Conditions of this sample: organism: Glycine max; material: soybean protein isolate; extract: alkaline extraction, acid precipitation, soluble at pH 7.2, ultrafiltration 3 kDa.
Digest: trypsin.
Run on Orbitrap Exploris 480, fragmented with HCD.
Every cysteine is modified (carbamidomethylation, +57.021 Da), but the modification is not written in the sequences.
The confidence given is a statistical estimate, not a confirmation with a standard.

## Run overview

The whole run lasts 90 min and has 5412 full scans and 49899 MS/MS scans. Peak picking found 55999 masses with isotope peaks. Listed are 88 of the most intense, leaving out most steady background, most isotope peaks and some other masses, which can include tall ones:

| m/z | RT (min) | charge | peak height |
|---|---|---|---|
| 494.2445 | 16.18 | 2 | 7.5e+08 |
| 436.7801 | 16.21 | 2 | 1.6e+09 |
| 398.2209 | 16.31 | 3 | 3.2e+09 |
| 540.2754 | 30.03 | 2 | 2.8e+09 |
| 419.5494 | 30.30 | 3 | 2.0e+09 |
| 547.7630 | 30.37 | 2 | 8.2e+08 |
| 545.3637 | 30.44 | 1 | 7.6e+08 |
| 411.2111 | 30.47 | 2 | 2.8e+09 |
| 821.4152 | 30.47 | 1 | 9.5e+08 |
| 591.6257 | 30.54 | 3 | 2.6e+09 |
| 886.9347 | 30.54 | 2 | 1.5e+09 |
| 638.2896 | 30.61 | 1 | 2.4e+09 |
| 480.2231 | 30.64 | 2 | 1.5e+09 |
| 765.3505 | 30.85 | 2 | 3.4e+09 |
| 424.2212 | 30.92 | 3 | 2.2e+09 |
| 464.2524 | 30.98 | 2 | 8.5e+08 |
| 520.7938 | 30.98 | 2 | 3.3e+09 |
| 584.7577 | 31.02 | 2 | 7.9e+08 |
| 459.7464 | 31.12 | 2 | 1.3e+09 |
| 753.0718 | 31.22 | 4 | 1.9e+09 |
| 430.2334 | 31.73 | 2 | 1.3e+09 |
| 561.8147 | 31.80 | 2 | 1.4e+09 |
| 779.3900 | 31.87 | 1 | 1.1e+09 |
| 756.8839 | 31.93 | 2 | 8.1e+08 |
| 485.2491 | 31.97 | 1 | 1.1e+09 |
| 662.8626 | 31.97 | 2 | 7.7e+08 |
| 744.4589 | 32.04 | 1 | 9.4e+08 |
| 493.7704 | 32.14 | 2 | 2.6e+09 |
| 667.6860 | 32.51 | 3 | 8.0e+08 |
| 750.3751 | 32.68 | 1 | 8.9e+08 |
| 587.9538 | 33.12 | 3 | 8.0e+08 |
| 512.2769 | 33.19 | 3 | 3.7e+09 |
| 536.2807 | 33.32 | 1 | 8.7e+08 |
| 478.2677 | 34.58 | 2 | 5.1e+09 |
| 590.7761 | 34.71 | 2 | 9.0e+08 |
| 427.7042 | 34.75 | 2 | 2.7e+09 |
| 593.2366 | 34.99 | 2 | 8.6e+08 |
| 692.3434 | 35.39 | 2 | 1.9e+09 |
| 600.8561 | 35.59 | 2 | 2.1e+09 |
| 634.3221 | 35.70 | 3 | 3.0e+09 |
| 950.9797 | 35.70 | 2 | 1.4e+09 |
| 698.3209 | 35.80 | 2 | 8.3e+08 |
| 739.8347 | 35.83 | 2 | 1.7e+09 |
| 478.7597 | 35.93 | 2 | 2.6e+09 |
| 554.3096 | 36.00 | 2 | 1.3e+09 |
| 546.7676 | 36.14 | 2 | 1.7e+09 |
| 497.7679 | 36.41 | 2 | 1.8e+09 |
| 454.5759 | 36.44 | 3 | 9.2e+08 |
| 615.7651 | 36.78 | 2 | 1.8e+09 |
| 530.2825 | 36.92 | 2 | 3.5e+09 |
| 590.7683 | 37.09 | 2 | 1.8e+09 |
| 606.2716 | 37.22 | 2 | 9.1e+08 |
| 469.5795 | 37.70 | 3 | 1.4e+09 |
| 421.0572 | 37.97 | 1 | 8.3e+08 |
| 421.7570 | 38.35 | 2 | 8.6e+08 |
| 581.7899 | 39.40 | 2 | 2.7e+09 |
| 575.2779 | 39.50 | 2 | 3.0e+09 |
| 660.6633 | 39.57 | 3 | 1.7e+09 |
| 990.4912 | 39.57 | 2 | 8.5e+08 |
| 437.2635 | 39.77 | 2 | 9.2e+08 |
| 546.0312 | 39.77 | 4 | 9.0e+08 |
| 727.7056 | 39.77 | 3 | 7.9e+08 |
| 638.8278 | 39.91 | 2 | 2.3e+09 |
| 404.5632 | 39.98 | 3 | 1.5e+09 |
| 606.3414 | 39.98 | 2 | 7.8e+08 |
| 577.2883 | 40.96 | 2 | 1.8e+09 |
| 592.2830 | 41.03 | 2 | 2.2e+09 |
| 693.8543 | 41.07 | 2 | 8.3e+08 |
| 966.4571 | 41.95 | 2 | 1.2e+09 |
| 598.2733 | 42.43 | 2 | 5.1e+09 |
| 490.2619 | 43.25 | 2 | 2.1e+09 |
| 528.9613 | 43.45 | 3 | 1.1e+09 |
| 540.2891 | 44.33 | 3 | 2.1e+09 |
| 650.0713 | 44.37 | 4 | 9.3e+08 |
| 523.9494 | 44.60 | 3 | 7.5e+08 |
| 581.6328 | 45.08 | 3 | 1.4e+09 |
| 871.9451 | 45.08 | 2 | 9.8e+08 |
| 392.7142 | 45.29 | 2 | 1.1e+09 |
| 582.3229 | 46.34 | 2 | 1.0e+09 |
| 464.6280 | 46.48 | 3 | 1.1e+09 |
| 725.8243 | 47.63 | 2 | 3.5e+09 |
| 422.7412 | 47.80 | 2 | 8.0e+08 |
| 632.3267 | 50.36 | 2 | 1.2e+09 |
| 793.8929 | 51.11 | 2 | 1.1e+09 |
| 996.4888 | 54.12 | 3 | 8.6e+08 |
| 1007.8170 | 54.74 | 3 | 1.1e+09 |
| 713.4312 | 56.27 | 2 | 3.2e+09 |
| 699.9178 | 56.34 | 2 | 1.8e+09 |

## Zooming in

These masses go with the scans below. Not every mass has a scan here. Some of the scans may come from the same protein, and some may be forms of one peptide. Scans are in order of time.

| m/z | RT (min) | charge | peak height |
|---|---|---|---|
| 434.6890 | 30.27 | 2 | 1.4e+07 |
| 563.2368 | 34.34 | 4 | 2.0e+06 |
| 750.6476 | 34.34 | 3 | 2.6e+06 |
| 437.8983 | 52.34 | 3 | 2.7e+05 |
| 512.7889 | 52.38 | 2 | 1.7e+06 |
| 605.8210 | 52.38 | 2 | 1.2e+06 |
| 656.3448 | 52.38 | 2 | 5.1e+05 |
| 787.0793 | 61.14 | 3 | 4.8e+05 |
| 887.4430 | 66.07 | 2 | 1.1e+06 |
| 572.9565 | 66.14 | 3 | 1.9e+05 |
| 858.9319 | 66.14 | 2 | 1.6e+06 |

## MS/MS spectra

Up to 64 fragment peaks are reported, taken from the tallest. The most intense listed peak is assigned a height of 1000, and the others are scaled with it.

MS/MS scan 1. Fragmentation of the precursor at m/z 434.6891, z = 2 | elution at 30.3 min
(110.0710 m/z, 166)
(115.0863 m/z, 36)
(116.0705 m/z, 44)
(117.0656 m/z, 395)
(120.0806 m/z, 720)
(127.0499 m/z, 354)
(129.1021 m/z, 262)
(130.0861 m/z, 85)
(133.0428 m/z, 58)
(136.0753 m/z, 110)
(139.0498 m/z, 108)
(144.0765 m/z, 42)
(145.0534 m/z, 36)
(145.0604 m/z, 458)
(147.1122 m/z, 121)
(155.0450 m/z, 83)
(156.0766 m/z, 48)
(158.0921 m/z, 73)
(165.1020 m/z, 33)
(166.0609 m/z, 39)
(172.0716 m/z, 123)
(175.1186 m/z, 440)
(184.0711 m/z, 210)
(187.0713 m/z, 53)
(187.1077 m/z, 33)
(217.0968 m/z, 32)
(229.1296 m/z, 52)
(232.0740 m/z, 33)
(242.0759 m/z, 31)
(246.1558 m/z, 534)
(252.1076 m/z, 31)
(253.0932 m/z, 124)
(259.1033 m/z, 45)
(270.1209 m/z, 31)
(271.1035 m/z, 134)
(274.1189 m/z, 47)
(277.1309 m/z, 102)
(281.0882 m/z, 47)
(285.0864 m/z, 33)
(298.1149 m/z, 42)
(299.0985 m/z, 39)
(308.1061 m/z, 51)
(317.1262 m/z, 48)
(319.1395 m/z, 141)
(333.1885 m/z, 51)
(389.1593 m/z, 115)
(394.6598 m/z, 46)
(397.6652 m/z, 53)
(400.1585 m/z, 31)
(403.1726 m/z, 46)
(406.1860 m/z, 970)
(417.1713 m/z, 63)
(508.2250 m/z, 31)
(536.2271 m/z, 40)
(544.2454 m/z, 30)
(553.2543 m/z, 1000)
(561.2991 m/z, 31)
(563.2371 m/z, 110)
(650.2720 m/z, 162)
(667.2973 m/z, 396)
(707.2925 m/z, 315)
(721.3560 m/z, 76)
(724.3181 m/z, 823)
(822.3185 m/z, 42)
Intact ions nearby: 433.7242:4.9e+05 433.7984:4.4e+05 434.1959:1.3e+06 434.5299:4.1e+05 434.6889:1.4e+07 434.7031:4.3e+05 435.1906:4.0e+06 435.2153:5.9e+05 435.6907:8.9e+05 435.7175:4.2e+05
Likeliest peptide: GSGNFCAR - almost certain, 98%
Source protein: Albumin-1 (Q39837)
Assigned peaks: {"553.2543": "y4", "406.1860": "y3", "724.3181": "y6", "120.0806": "imm F", "246.1558": "y2", "145.0604": "b2", "175.1186": "y1", "667.2973": "y5", "117.0656": "a2", "127.0499": "b2-18", "707.2925": "y6-17", "184.0711": "b3-18", "650.2720": "y5-17", "319.1395": "internal GNF", "172.0716": "internal GN", "389.1593": "y3-17", "277.1309": "y4(2+)", "158.0921": "y1-17", "133.0428": "imm C(cam)", "397.6652": "y7-17(2+)", "229.1296": "y2-17", "308.1061": "internal FC", "259.1033": "internal SGN", "144.0765": "internal GN-28", "298.1149": "b4-18", "536.2271": "y4-17", "299.0985": "b4-17", "232.0740": "internal CA"}

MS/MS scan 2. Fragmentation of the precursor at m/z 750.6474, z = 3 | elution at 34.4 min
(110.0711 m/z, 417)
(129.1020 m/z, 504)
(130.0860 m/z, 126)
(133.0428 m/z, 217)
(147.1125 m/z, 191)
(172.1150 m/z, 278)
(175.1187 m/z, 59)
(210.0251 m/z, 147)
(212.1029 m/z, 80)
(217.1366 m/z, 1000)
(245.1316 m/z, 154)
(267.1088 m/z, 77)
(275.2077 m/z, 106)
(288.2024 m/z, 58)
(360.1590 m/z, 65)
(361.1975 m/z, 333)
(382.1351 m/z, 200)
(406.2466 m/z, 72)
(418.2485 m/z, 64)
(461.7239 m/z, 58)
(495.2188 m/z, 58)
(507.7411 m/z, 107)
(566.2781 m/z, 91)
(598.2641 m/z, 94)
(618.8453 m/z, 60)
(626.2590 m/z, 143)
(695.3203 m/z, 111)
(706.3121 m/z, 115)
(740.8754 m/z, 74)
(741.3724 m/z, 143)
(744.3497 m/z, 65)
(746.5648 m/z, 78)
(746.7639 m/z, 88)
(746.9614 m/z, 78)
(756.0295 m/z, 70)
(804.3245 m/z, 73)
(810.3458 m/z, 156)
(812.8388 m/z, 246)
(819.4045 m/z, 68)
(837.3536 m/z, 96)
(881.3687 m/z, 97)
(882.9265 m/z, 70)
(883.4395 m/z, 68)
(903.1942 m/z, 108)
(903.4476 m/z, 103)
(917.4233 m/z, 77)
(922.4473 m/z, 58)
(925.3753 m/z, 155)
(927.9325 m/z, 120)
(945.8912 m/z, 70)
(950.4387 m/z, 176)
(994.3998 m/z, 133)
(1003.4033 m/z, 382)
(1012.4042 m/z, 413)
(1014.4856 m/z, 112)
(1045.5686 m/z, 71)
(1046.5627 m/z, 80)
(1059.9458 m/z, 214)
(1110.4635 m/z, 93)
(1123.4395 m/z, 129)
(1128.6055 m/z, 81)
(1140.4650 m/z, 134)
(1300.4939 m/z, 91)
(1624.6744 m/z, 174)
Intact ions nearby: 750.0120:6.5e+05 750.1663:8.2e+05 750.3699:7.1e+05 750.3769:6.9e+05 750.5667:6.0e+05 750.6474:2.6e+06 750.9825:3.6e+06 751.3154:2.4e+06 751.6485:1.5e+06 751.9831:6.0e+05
Likeliest peptide: MIDEHPNLCQSDDECMKK - almost certain, 99%
Source protein: Albumin-1 (Q39837)
Assigned peaks: {"217.1366": "a2", "129.1020": "y1-18", "110.0711": "imm H", "1012.4042": "y8", "1003.4033": "y16(2+)", "812.8388": "y13(2+)", "133.0428": "imm C(cam)", "1059.9458": "y17(2+)", "382.1351": "internal DEH", "147.1125": "y1", "950.4387": "b8", "1624.6744": "y13", "810.3458": "y6", "925.3753": "y7", "245.1316": "b2", "626.2590": "b5", "1140.4650": "y9", "994.3998": "y8-18", "1123.4395": "y9-17", "130.0860": "y1-17", "695.3203": "y5", "275.2077": "y2", "881.3687": "y14(2+)", "837.3536": "b7", "598.2641": "a5", "1110.4635": "b9", "1300.4939": "y10", "566.2781": "y4", "212.1029": "internal PN", "267.1088": "internal EH", "804.3245": "y13-17(2+)", "406.2466": "y3", "945.8912": "y15(2+)", "360.1590": "b3", "922.4473": "a8", "495.2188": "internal IDEH"}

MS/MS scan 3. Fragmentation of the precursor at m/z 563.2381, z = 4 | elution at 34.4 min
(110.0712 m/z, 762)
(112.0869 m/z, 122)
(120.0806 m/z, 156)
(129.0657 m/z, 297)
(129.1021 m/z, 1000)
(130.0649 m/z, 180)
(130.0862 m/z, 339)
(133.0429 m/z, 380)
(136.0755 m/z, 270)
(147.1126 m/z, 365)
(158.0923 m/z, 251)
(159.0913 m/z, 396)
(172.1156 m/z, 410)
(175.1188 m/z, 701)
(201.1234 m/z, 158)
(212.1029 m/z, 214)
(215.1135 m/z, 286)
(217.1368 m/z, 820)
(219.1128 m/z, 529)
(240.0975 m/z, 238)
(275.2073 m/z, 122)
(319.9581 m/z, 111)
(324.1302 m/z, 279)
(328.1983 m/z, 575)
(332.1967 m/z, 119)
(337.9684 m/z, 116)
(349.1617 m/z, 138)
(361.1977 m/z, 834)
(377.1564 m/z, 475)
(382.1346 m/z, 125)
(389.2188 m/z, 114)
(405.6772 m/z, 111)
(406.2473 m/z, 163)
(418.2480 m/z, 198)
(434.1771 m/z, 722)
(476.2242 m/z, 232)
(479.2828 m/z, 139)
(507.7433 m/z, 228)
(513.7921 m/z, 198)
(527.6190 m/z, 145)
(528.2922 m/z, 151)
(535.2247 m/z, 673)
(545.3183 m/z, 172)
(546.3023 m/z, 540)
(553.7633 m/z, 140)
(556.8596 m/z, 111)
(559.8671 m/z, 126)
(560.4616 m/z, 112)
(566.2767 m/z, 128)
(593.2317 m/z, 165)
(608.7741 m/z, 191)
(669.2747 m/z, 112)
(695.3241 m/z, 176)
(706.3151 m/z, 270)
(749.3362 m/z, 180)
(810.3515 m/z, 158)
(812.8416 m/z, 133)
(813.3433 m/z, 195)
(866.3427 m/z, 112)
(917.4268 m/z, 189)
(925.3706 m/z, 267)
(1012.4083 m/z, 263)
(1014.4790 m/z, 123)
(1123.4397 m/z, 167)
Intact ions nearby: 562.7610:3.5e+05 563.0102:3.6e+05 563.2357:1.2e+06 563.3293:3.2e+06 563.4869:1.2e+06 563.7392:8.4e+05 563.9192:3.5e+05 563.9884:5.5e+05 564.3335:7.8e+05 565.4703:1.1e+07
The same neutral mass as scan 2, at another charge and at about the same time. Recurring here: that scan's y2, y3, y4, y5, y6, y7, y8 and y13(2+).
Likeliest peptide: MIDEHPNLCQSDDECMKK - almost certain, 99%
Source protein: Albumin-1 (Q39837)
Assigned peaks: {"129.1021": "y1-18", "217.1368": "a2", "110.0712": "imm H", "434.1771": "y10(3+)", "133.0429": "imm C(cam)", "147.1126": "y1", "130.0862": "y1-17", "925.3706": "y7", "1012.4083": "y8", "813.3433": "y13(2+)+i", "695.3241": "y5", "1123.4397": "y9-17", "406.2473": "y3", "810.3515": "y6", "349.1617": "internal HPN", "812.8416": "y13(2+)", "566.2767": "y4", "382.1346": "internal DEH", "275.2073": "y2", "389.2188": "y3-17", "669.2747": "y16(3+)", "405.6772": "y6(2+)"}

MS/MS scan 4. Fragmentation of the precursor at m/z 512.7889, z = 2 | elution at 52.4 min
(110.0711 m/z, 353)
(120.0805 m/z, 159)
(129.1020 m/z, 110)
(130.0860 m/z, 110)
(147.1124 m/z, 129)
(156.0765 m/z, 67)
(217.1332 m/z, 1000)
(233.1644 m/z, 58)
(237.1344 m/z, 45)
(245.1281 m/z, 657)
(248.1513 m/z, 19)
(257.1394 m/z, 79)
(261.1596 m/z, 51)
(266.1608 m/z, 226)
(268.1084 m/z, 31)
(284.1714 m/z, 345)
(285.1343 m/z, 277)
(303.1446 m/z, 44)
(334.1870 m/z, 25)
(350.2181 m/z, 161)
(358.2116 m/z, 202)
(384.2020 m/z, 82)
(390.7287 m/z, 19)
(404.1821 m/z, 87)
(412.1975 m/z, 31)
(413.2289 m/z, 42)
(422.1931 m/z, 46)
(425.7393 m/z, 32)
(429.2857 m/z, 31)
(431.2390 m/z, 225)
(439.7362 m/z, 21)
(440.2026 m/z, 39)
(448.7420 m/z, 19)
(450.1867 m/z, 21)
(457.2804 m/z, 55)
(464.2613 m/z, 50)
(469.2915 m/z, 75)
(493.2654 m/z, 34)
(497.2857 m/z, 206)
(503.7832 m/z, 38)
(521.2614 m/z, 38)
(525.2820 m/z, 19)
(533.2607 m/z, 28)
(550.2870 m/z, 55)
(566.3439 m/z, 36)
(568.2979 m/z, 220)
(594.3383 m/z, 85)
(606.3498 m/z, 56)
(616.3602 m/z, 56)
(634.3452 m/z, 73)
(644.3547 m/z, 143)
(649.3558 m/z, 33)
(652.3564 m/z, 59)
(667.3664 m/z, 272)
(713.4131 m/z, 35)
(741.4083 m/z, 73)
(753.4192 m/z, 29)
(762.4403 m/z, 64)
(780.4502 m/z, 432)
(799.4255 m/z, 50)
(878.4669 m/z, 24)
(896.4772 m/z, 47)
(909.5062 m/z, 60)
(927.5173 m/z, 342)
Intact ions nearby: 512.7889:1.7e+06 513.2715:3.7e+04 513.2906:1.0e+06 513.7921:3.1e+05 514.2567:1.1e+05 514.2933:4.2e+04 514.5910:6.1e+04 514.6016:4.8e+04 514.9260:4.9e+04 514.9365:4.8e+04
Likeliest peptide: PFLVHFHK - almost certain, 99%
Source protein: Uncharacterized protein (LOC100798239, I1KYW3)
Assigned peaks: {"217.1332": "a2", "245.1281": "b2", "780.4502": "y6", "110.0711": "imm H", "284.1714": "y2", "927.5173": "y7", "285.1343": "internal HF", "667.3664": "y5", "266.1608": "y2-18", "431.2390": "y3", "568.2979": "y4", "497.2857": "internal FLVH", "358.2116": "b3", "350.2181": "internal LVH", "120.0805": "imm F", "147.1124": "y1", "130.0860": "y1-17", "129.1020": "y1-18", "594.3383": "b5", "384.2020": "internal VHF", "257.1394": "internal HF-28", "741.4083": "b6", "233.1644": "internal FL-28", "457.2804": "b4", "550.2870": "y4-18", "261.1596": "internal FL", "464.2613": "y7(2+)", "422.1931": "internal HFH", "237.1344": "internal VH", "413.2289": "y3-18", "521.2614": "internal VHFH", "503.7832": "parent-18(2+)", "566.3439": "a5", "713.4131": "a6", "429.2857": "a4", "334.1870": "y5(2+)", "878.4669": "b7", "439.7362": "b7(2+)", "390.7287": "y6(2+)"}

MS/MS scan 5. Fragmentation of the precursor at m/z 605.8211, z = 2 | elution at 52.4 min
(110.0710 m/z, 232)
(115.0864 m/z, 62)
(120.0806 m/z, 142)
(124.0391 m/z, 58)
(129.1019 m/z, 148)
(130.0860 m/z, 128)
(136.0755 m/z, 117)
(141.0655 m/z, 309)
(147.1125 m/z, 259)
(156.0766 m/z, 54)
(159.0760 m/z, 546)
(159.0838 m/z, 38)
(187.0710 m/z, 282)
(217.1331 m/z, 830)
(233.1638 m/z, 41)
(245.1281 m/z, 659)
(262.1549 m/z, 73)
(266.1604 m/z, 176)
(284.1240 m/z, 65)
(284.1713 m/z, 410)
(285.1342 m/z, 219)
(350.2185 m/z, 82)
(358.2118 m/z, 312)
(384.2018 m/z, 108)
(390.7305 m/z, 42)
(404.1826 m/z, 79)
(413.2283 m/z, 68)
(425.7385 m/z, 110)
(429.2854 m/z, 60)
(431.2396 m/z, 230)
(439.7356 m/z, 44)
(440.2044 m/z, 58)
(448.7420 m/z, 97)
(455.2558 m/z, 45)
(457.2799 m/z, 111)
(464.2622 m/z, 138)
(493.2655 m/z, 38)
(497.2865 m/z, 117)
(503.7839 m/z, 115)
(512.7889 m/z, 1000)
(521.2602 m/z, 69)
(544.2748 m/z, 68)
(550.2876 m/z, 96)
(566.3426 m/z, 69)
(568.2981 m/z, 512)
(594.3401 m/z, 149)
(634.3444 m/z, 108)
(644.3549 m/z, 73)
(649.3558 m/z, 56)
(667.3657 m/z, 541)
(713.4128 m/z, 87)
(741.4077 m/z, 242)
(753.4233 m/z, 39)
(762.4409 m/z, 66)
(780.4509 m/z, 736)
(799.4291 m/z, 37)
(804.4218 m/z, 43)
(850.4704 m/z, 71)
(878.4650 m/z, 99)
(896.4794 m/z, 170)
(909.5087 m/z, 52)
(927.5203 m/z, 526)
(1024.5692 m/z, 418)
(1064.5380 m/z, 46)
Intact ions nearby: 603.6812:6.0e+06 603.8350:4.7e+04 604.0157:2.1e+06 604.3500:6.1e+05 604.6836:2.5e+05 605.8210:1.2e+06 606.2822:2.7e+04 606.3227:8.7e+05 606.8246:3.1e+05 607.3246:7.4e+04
Against scan 4, the neutral mass is about 186.06 Da heavier. The two peak together, so the shorter may have broken off the longer in the ion source. Recurring here: that scan's y2, y3, y4, y5, y6, y6(2+), y7 and y7(2+). Moved by the same mass: scan 4's b3 to 544.2748 (b5 here), b7 to 1064.5380 (b9 here).
Likeliest peptide: GEPFLVHFHK - almost certain, 99%
Source protein: Uncharacterized protein (LOC100798239, I1KYW3)
Assigned peaks: {"512.7889": "y8(2+)", "217.1331": "internal PF-28", "780.4509": "y6", "245.1281": "internal PF", "159.0760": "a2", "667.3657": "y5", "927.5203": "y7", "568.2981": "y4", "1024.5692": "y8", "284.1713": "y2", "358.2118": "internal PFL", "187.0710": "b2", "147.1125": "y1", "741.4077": "internal PFLVHF", "110.0710": "imm H", "431.2396": "y3", "285.1342": "internal HF", "266.1604": "y2-18", "594.3401": "internal PFLVH", "129.1019": "y1-18", "120.0806": "imm F", "464.2622": "y7(2+)", "130.0860": "y1-17", "497.2865": "internal FLVH", "457.2799": "internal PFLV", "384.2018": "internal VHF", "550.2876": "y4-18", "350.2185": "internal LVH", "521.2602": "internal VHFH", "413.2283": "y3-18", "544.2748": "b5", "284.1240": "b3", "1064.5380": "b9", "390.7305": "y6(2+)"}

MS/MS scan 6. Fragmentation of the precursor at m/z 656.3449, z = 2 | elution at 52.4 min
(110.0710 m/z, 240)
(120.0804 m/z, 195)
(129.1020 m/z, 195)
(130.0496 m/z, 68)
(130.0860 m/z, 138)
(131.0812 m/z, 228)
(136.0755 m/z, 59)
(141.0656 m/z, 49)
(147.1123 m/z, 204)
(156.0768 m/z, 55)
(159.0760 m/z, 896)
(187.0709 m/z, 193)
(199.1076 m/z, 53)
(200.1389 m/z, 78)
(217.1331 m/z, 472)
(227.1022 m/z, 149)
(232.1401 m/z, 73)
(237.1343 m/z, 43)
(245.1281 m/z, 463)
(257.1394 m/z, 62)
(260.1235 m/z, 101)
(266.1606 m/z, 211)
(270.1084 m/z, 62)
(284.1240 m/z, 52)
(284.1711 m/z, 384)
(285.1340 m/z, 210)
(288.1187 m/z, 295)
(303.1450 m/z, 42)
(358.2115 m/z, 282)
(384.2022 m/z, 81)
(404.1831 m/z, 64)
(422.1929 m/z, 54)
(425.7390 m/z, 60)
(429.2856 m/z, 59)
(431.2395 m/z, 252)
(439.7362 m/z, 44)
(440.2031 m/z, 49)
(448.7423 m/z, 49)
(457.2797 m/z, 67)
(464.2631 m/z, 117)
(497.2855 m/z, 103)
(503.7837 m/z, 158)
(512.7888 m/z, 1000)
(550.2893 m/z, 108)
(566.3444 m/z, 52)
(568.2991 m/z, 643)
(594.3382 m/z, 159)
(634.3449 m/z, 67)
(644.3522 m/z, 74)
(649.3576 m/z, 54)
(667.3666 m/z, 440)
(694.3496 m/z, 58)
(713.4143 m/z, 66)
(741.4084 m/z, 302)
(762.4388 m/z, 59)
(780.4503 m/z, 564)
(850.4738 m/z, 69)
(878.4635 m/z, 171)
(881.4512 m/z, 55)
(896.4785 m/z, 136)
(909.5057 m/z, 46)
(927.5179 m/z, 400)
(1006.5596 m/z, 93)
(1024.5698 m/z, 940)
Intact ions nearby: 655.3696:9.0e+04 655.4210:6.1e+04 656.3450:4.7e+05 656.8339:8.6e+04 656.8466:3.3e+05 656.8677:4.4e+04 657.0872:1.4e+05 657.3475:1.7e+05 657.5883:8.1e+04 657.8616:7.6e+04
Against scan 5, this peptide measures about 101.05 Da heavier. The two peak together, so the shorter may have broken off the longer in the ion source. Shared peaks include that scan's y3, y4, y5, y6, y7, y7(2+), y8 and y8(2+). Moved by the same mass: scan 5's b2 to 288.1187 (b3 here).
Likeliest peptide: TGEPFLVHFHK - almost certain, 99%
Source protein: Uncharacterized protein (LOC100798239, I1KYW3)
Assigned peaks: {"512.7888": "y8(2+)", "1024.5698": "y8", "159.0760": "b2", "568.2991": "y4", "780.4503": "y6", "217.1331": "internal PF-28", "245.1281": "internal PF", "667.3666": "y5", "927.5179": "y7", "284.1711": "y2", "741.4084": "internal PFLVHF", "288.1187": "b3", "358.2115": "internal PFL", "431.2395": "y3", "110.0710": "imm H", "131.0812": "a2", "266.1606": "y2-18", "285.1340": "internal HF", "147.1123": "y1", "120.0804": "imm F", "129.1020": "y1-18", "187.0709": "internal GE", "594.3382": "internal PFLVH", "227.1022": "internal EP", "130.0860": "y1-17", "464.2631": "y7(2+)", "550.2893": "y4-18", "497.2855": "internal FLVH", "260.1235": "a3", "384.2022": "internal VHF", "457.2797": "internal PFLV", "270.1084": "b3-18", "257.1394": "internal HF-28", "881.4512": "b8", "422.1929": "internal HFH", "199.1076": "internal EP-28", "284.1240": "internal GEP", "141.0656": "b2-18", "237.1343": "internal VH"}

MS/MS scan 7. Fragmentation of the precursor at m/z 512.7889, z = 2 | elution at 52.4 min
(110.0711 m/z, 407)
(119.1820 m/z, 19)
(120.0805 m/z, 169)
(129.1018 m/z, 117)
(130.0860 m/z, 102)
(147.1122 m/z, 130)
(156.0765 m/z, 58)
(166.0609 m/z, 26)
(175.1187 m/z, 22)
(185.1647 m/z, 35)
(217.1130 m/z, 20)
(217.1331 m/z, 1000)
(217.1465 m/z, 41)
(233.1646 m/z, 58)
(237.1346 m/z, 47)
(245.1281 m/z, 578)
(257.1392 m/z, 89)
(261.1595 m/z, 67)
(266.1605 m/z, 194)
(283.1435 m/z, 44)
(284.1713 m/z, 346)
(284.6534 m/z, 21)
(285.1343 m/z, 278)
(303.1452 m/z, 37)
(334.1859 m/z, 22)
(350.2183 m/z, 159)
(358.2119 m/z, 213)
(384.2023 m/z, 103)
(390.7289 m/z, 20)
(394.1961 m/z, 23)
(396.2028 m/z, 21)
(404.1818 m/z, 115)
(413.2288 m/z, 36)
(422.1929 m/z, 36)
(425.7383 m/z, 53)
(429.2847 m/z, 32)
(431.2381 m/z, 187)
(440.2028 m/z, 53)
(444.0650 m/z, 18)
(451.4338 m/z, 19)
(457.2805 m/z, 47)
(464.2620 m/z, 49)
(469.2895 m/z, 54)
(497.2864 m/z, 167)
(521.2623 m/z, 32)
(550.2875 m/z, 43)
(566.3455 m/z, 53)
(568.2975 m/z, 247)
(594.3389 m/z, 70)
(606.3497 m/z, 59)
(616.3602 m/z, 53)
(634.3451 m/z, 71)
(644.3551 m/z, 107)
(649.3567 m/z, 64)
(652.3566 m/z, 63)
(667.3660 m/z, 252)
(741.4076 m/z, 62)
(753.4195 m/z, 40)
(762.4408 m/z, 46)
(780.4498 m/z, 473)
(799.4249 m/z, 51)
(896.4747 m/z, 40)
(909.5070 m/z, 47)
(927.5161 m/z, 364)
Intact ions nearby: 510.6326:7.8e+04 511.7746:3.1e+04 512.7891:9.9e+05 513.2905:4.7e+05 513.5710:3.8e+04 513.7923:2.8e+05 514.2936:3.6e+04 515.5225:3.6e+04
Same precursor as scan 4 and at about the same time. Shared peaks include that scan's y3, y4, y5, y5(2+), y6, y6(2+), y7 and y7(2+).
Likeliest peptide: PFLVHFHK - almost certain, 99%
Source protein: Uncharacterized protein (LOC100798239, I1KYW3)
Assigned peaks: {"217.1331": "a2", "245.1281": "b2", "780.4498": "y6", "110.0711": "imm H", "927.5161": "y7", "284.1713": "y2", "285.1343": "internal HF", "667.3660": "y5", "568.2975": "y4", "358.2119": "b3", "266.1605": "y2-18", "431.2381": "y3", "120.0805": "imm F", "497.2864": "internal FLVH", "350.2183": "internal LVH", "147.1122": "y1", "129.1018": "y1-18", "384.2023": "internal VHF", "130.0860": "y1-17", "257.1392": "internal HF-28", "594.3389": "b5", "261.1595": "internal FL", "741.4076": "b6", "233.1646": "internal FL-28", "566.3455": "a5", "464.2620": "y7(2+)", "457.2805": "b4", "237.1346": "internal VH", "550.2875": "y4-18", "413.2288": "y3-18", "422.1929": "internal HFH", "429.2847": "a4", "521.2623": "internal VHFH", "334.1859": "y5(2+)", "284.6534": "y4(2+)", "390.7289": "y6(2+)"}

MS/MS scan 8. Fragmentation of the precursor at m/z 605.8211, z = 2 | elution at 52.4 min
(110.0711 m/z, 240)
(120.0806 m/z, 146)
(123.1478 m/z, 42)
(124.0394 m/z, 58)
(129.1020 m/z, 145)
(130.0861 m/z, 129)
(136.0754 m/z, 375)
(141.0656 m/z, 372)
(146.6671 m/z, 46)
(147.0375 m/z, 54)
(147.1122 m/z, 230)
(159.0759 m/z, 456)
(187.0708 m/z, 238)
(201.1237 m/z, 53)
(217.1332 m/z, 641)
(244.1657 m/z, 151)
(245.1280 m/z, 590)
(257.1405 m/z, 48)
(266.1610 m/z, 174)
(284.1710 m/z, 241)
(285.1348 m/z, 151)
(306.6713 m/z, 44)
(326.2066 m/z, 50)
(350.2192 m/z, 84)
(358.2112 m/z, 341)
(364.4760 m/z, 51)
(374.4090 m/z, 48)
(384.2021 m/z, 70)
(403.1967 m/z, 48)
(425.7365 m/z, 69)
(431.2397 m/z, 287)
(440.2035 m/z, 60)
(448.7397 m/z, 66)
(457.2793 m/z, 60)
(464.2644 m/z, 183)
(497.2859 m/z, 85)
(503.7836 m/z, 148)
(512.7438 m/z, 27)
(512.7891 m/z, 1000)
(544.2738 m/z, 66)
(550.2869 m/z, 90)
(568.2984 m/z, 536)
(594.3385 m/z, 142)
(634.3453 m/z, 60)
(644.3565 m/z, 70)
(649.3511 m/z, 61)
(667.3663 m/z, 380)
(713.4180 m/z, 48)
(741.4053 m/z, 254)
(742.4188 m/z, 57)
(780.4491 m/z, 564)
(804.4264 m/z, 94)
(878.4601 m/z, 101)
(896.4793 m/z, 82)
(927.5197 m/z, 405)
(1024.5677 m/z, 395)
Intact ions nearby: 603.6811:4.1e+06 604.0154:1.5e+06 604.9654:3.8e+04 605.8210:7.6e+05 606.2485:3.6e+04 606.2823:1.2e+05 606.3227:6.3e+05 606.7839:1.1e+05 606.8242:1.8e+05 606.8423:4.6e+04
The same precursor as scan 5 and at about the same time. Shared peaks include scan 5's y3, y4, y5, y6, y7, y7(2+), y8 and y8(2+).
Likeliest peptide: GEPFLVHFHK - almost certain, 99%
Source protein: Uncharacterized protein (LOC100798239, I1KYW3)
Assigned peaks: {"512.7891": "y8(2+)", "217.1332": "internal PF-28", "245.1280": "internal PF", "780.4491": "y6", "568.2984": "y4", "159.0759": "a2", "927.5197": "y7", "1024.5677": "y8", "667.3663": "y5", "358.2112": "internal PFL", "431.2397": "y3", "741.4053": "internal PFLVHF", "284.1710": "y2", "110.0711": "imm H", "187.0708": "b2", "147.1122": "y1", "464.2644": "y7(2+)", "266.1610": "y2-18", "285.1348": "internal HF", "120.0806": "imm F", "129.1020": "y1-18", "594.3385": "internal PFLVH", "130.0861": "y1-17", "550.2869": "y4-18", "497.2859": "internal FLVH", "350.2192": "internal LVH", "384.2021": "internal VHF", "544.2738": "b5", "457.2793": "internal PFLV", "257.1405": "internal HF-28"}

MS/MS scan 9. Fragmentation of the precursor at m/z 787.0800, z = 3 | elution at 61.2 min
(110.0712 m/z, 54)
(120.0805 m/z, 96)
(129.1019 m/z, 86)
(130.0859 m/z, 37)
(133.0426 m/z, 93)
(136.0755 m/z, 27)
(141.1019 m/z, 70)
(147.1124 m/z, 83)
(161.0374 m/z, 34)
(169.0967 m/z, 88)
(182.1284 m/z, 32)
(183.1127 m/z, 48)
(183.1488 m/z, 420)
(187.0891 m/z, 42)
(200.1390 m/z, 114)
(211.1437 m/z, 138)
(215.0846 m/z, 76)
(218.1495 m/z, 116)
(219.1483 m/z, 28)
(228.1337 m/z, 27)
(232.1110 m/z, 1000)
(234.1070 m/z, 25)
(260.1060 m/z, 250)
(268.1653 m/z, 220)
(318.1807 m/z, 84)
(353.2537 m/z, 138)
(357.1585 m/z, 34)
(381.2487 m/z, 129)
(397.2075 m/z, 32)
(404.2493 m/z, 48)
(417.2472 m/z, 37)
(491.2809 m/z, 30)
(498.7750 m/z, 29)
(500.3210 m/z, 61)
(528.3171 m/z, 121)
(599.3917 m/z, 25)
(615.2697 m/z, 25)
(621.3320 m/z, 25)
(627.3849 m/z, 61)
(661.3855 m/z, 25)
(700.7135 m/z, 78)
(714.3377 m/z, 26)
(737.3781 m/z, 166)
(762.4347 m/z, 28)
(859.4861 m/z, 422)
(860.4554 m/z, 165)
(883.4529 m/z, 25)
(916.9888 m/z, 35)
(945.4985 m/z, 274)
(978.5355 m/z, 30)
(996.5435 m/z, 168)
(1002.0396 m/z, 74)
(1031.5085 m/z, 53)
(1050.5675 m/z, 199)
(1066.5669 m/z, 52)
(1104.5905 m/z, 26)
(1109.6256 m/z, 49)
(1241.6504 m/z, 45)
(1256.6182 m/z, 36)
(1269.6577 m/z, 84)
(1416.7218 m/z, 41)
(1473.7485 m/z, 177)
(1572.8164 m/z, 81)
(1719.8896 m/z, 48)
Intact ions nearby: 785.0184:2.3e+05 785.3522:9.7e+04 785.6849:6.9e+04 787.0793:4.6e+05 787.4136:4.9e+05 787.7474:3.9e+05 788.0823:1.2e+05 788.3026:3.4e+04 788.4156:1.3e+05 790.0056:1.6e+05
Likeliest peptide: CVPIGLFVGFCIHPTGLSSVAK - almost certain, 99%
Source protein: Albumin-1 (Q39837)
Assigned peaks: {"232.1110": "a2", "859.4861": "y9", "183.1488": "internal PI-28", "945.4985": "y18(2+)", "260.1060": "b2", "268.1653": "internal PIG", "1050.5675": "y20(2+)", "1473.7485": "y14", "996.5435": "y10", "737.3781": "y14(2+)", "211.1437": "internal PI", "381.2487": "internal PIGL", "528.3171": "internal PIGLF", "218.1495": "y2", "200.1390": "y2-18", "120.0805": "imm F", "133.0426": "a1", "129.1019": "y1-18", "1269.6577": "y12", "318.1807": "internal GLF", "147.1124": "y1", "1572.8164": "y15", "700.7135": "y20(3+)", "1002.0396": "y19(2+)", "627.3849": "internal PIGLFV", "110.0712": "imm H", "1109.6256": "y11", "1719.8896": "y16", "404.2493": "y4", "1416.7218": "y13", "417.2472": "internal GLFV", "130.0859": "y1-17", "916.9888": "y17(2+)", "357.1585": "b3", "491.2809": "y5", "978.5355": "y10-18", "498.7750": "y10(2+)", "762.4347": "y8", "661.3855": "y7"}

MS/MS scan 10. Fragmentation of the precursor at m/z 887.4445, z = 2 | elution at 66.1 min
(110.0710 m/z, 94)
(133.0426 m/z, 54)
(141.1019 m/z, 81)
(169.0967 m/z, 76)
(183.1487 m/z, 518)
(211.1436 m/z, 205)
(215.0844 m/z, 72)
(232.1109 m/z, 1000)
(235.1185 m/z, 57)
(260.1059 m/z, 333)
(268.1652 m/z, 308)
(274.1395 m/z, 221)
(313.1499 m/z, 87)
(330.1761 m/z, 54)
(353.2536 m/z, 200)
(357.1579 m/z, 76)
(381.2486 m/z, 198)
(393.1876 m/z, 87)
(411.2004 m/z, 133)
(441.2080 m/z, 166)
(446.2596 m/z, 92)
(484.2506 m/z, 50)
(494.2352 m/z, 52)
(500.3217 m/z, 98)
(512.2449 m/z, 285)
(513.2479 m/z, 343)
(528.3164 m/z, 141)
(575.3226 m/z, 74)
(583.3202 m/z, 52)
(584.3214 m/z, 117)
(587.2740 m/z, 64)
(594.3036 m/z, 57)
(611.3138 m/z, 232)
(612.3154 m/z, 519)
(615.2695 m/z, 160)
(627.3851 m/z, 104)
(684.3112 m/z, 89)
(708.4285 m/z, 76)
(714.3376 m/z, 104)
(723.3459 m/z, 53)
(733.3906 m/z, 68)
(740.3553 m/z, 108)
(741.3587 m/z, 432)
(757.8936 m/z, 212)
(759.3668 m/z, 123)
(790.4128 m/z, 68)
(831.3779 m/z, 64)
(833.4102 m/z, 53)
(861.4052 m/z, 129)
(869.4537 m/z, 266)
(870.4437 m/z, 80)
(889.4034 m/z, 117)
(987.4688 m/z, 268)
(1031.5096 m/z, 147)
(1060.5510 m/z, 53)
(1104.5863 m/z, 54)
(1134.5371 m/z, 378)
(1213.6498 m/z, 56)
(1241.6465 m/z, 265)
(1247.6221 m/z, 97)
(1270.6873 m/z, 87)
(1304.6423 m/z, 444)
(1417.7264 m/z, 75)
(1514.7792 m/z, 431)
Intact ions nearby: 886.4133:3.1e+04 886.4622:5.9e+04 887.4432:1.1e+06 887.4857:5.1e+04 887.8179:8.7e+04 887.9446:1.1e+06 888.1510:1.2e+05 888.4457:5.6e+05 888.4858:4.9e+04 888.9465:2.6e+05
Against scan 9, this peptide measures about 585.34 Da lighter. The peaks in common include scan 9's b2 and b3. Shifted by that mass: scan 9's y9 to 274.1395 (y3 here), y10 to 411.2004 (y4 here), y12 to 684.3112 (y6 here), y13 to 831.3779 (y7 here), y15 to 987.4688 (y9 here).
Likeliest peptide: CVPIGLFVGFCIHPTG - almost certain, 99%
Source protein: Albumin-1 (Q39837)
Assigned peaks: {"232.1109": "a2", "1304.6423": "y12", "1514.7792": "y14", "1134.5371": "y10", "260.1059": "b2", "268.1652": "internal PIG", "987.4688": "y9", "274.1395": "y3", "757.8936": "y14(2+)", "381.2486": "internal PIGL", "528.3164": "internal PIGLF", "411.2004": "y4", "627.3851": "internal PIGLFV", "1247.6221": "y11", "110.0710": "imm H", "684.3112": "y6", "393.1876": "y4-18", "357.1579": "b3", "1417.7264": "y13", "831.3779": "y7", "133.0426": "a1", "494.2352": "y9(2+)"}

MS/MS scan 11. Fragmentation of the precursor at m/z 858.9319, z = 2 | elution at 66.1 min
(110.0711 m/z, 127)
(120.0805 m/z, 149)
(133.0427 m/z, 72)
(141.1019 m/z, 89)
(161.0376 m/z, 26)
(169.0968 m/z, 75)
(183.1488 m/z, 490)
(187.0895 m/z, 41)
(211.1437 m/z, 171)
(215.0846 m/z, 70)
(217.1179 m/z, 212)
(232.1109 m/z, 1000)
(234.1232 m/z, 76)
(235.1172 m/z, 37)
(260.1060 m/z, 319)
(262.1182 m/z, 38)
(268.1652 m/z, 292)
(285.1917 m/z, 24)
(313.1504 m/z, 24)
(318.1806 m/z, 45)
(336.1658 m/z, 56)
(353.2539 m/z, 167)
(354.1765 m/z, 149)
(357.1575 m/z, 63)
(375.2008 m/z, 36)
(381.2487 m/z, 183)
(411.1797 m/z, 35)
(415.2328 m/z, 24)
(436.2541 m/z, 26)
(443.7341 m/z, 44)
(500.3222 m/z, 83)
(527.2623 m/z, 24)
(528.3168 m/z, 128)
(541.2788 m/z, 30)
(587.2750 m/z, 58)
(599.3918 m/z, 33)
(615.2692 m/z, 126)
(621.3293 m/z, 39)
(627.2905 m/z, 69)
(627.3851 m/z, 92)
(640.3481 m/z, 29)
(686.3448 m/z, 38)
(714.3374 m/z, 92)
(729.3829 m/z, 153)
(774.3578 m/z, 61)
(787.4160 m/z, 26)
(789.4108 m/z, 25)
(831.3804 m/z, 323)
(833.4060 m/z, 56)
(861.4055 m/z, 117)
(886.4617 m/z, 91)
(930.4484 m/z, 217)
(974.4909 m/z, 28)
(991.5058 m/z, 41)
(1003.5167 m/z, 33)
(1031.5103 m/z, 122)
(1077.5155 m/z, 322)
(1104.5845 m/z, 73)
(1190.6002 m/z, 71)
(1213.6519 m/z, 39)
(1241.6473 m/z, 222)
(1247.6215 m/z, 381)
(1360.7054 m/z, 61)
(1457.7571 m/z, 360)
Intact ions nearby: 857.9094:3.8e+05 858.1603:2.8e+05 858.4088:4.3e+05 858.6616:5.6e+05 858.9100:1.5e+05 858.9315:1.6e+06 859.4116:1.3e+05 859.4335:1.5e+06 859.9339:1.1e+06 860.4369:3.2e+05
Compared with scan 10, this peptide measures about 57.03 Da lighter. Recurring here: that scan's b2 and b3. Shifted by that mass: scan 10's y3 to 217.1179 (y2 here), y4 to 354.1765 (y3 here), y6 to 627.2905 (y5 here), y7 to 774.3578 (y6 here), y9 to 930.4484 (y8 here).
Likeliest peptide: CVPIGLFVGFCIHPT - almost certain, 99%
Source protein: Albumin-1 (Q39837)
Assigned peaks: {"232.1109": "a2", "183.1488": "internal PI-28", "1247.6215": "y11", "1457.7571": "y13", "831.3804": "y7", "1077.5155": "y9", "260.1060": "b2", "268.1652": "internal PIG", "930.4484": "y8", "217.1179": "y2", "381.2487": "internal PIGL", "211.1437": "internal PI", "729.3829": "y13(2+)", "120.0805": "imm F", "354.1765": "y3", "528.3168": "internal PIGLF", "110.0711": "imm H", "627.3851": "internal PIGLFV", "133.0427": "a1", "1190.6002": "y10", "627.2905": "y5", "357.1575": "b3", "1360.7054": "y12", "774.3578": "y6", "336.1658": "y3-18", "318.1806": "internal GLF", "235.1172": "internal HP", "411.1797": "internal CIH", "640.3481": "b6", "787.4160": "b7", "527.2623": "b5"}

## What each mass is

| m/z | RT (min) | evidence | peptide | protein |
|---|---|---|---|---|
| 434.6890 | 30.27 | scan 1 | GSGNFCAR | Albumin-1 (Q39837) |
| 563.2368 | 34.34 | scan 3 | MIDEHPNLCQSDDECMKK | Albumin-1 (Q39837) |
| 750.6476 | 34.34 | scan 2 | MIDEHPNLCQSDDECMKK | Albumin-1 (Q39837) |
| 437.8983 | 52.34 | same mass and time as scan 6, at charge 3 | TGEPFLVHFHK | Uncharacterized protein (I1KYW3) |
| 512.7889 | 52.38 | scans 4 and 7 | PFLVHFHK | Uncharacterized protein (I1KYW3) |
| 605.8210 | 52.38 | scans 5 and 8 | GEPFLVHFHK | Uncharacterized protein (I1KYW3) |
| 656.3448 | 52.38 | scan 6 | TGEPFLVHFHK | Uncharacterized protein (I1KYW3) |
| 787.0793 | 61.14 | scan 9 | CVPIGLFVGFCIHPTGLSSVAK | Albumin-1 (Q39837) |
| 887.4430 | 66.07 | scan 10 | CVPIGLFVGFCIHPTG | Albumin-1 (Q39837) |
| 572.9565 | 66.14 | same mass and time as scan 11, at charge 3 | CVPIGLFVGFCIHPT | Albumin-1 (Q39837) |
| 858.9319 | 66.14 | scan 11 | CVPIGLFVGFCIHPT | Albumin-1 (Q39837) |

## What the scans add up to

- Scans 1, 2, 3, 9, 10 and 11: 5 peptides of Albumin-1 (Q39837). These scans cover residues 41-88 of its 119 residues.
- Scans 4, 5, 6, 7 and 8: 3 peptides of Uncharacterized protein (LOC100798239, I1KYW3). These scans cover residues 187-197 of its 203 residues.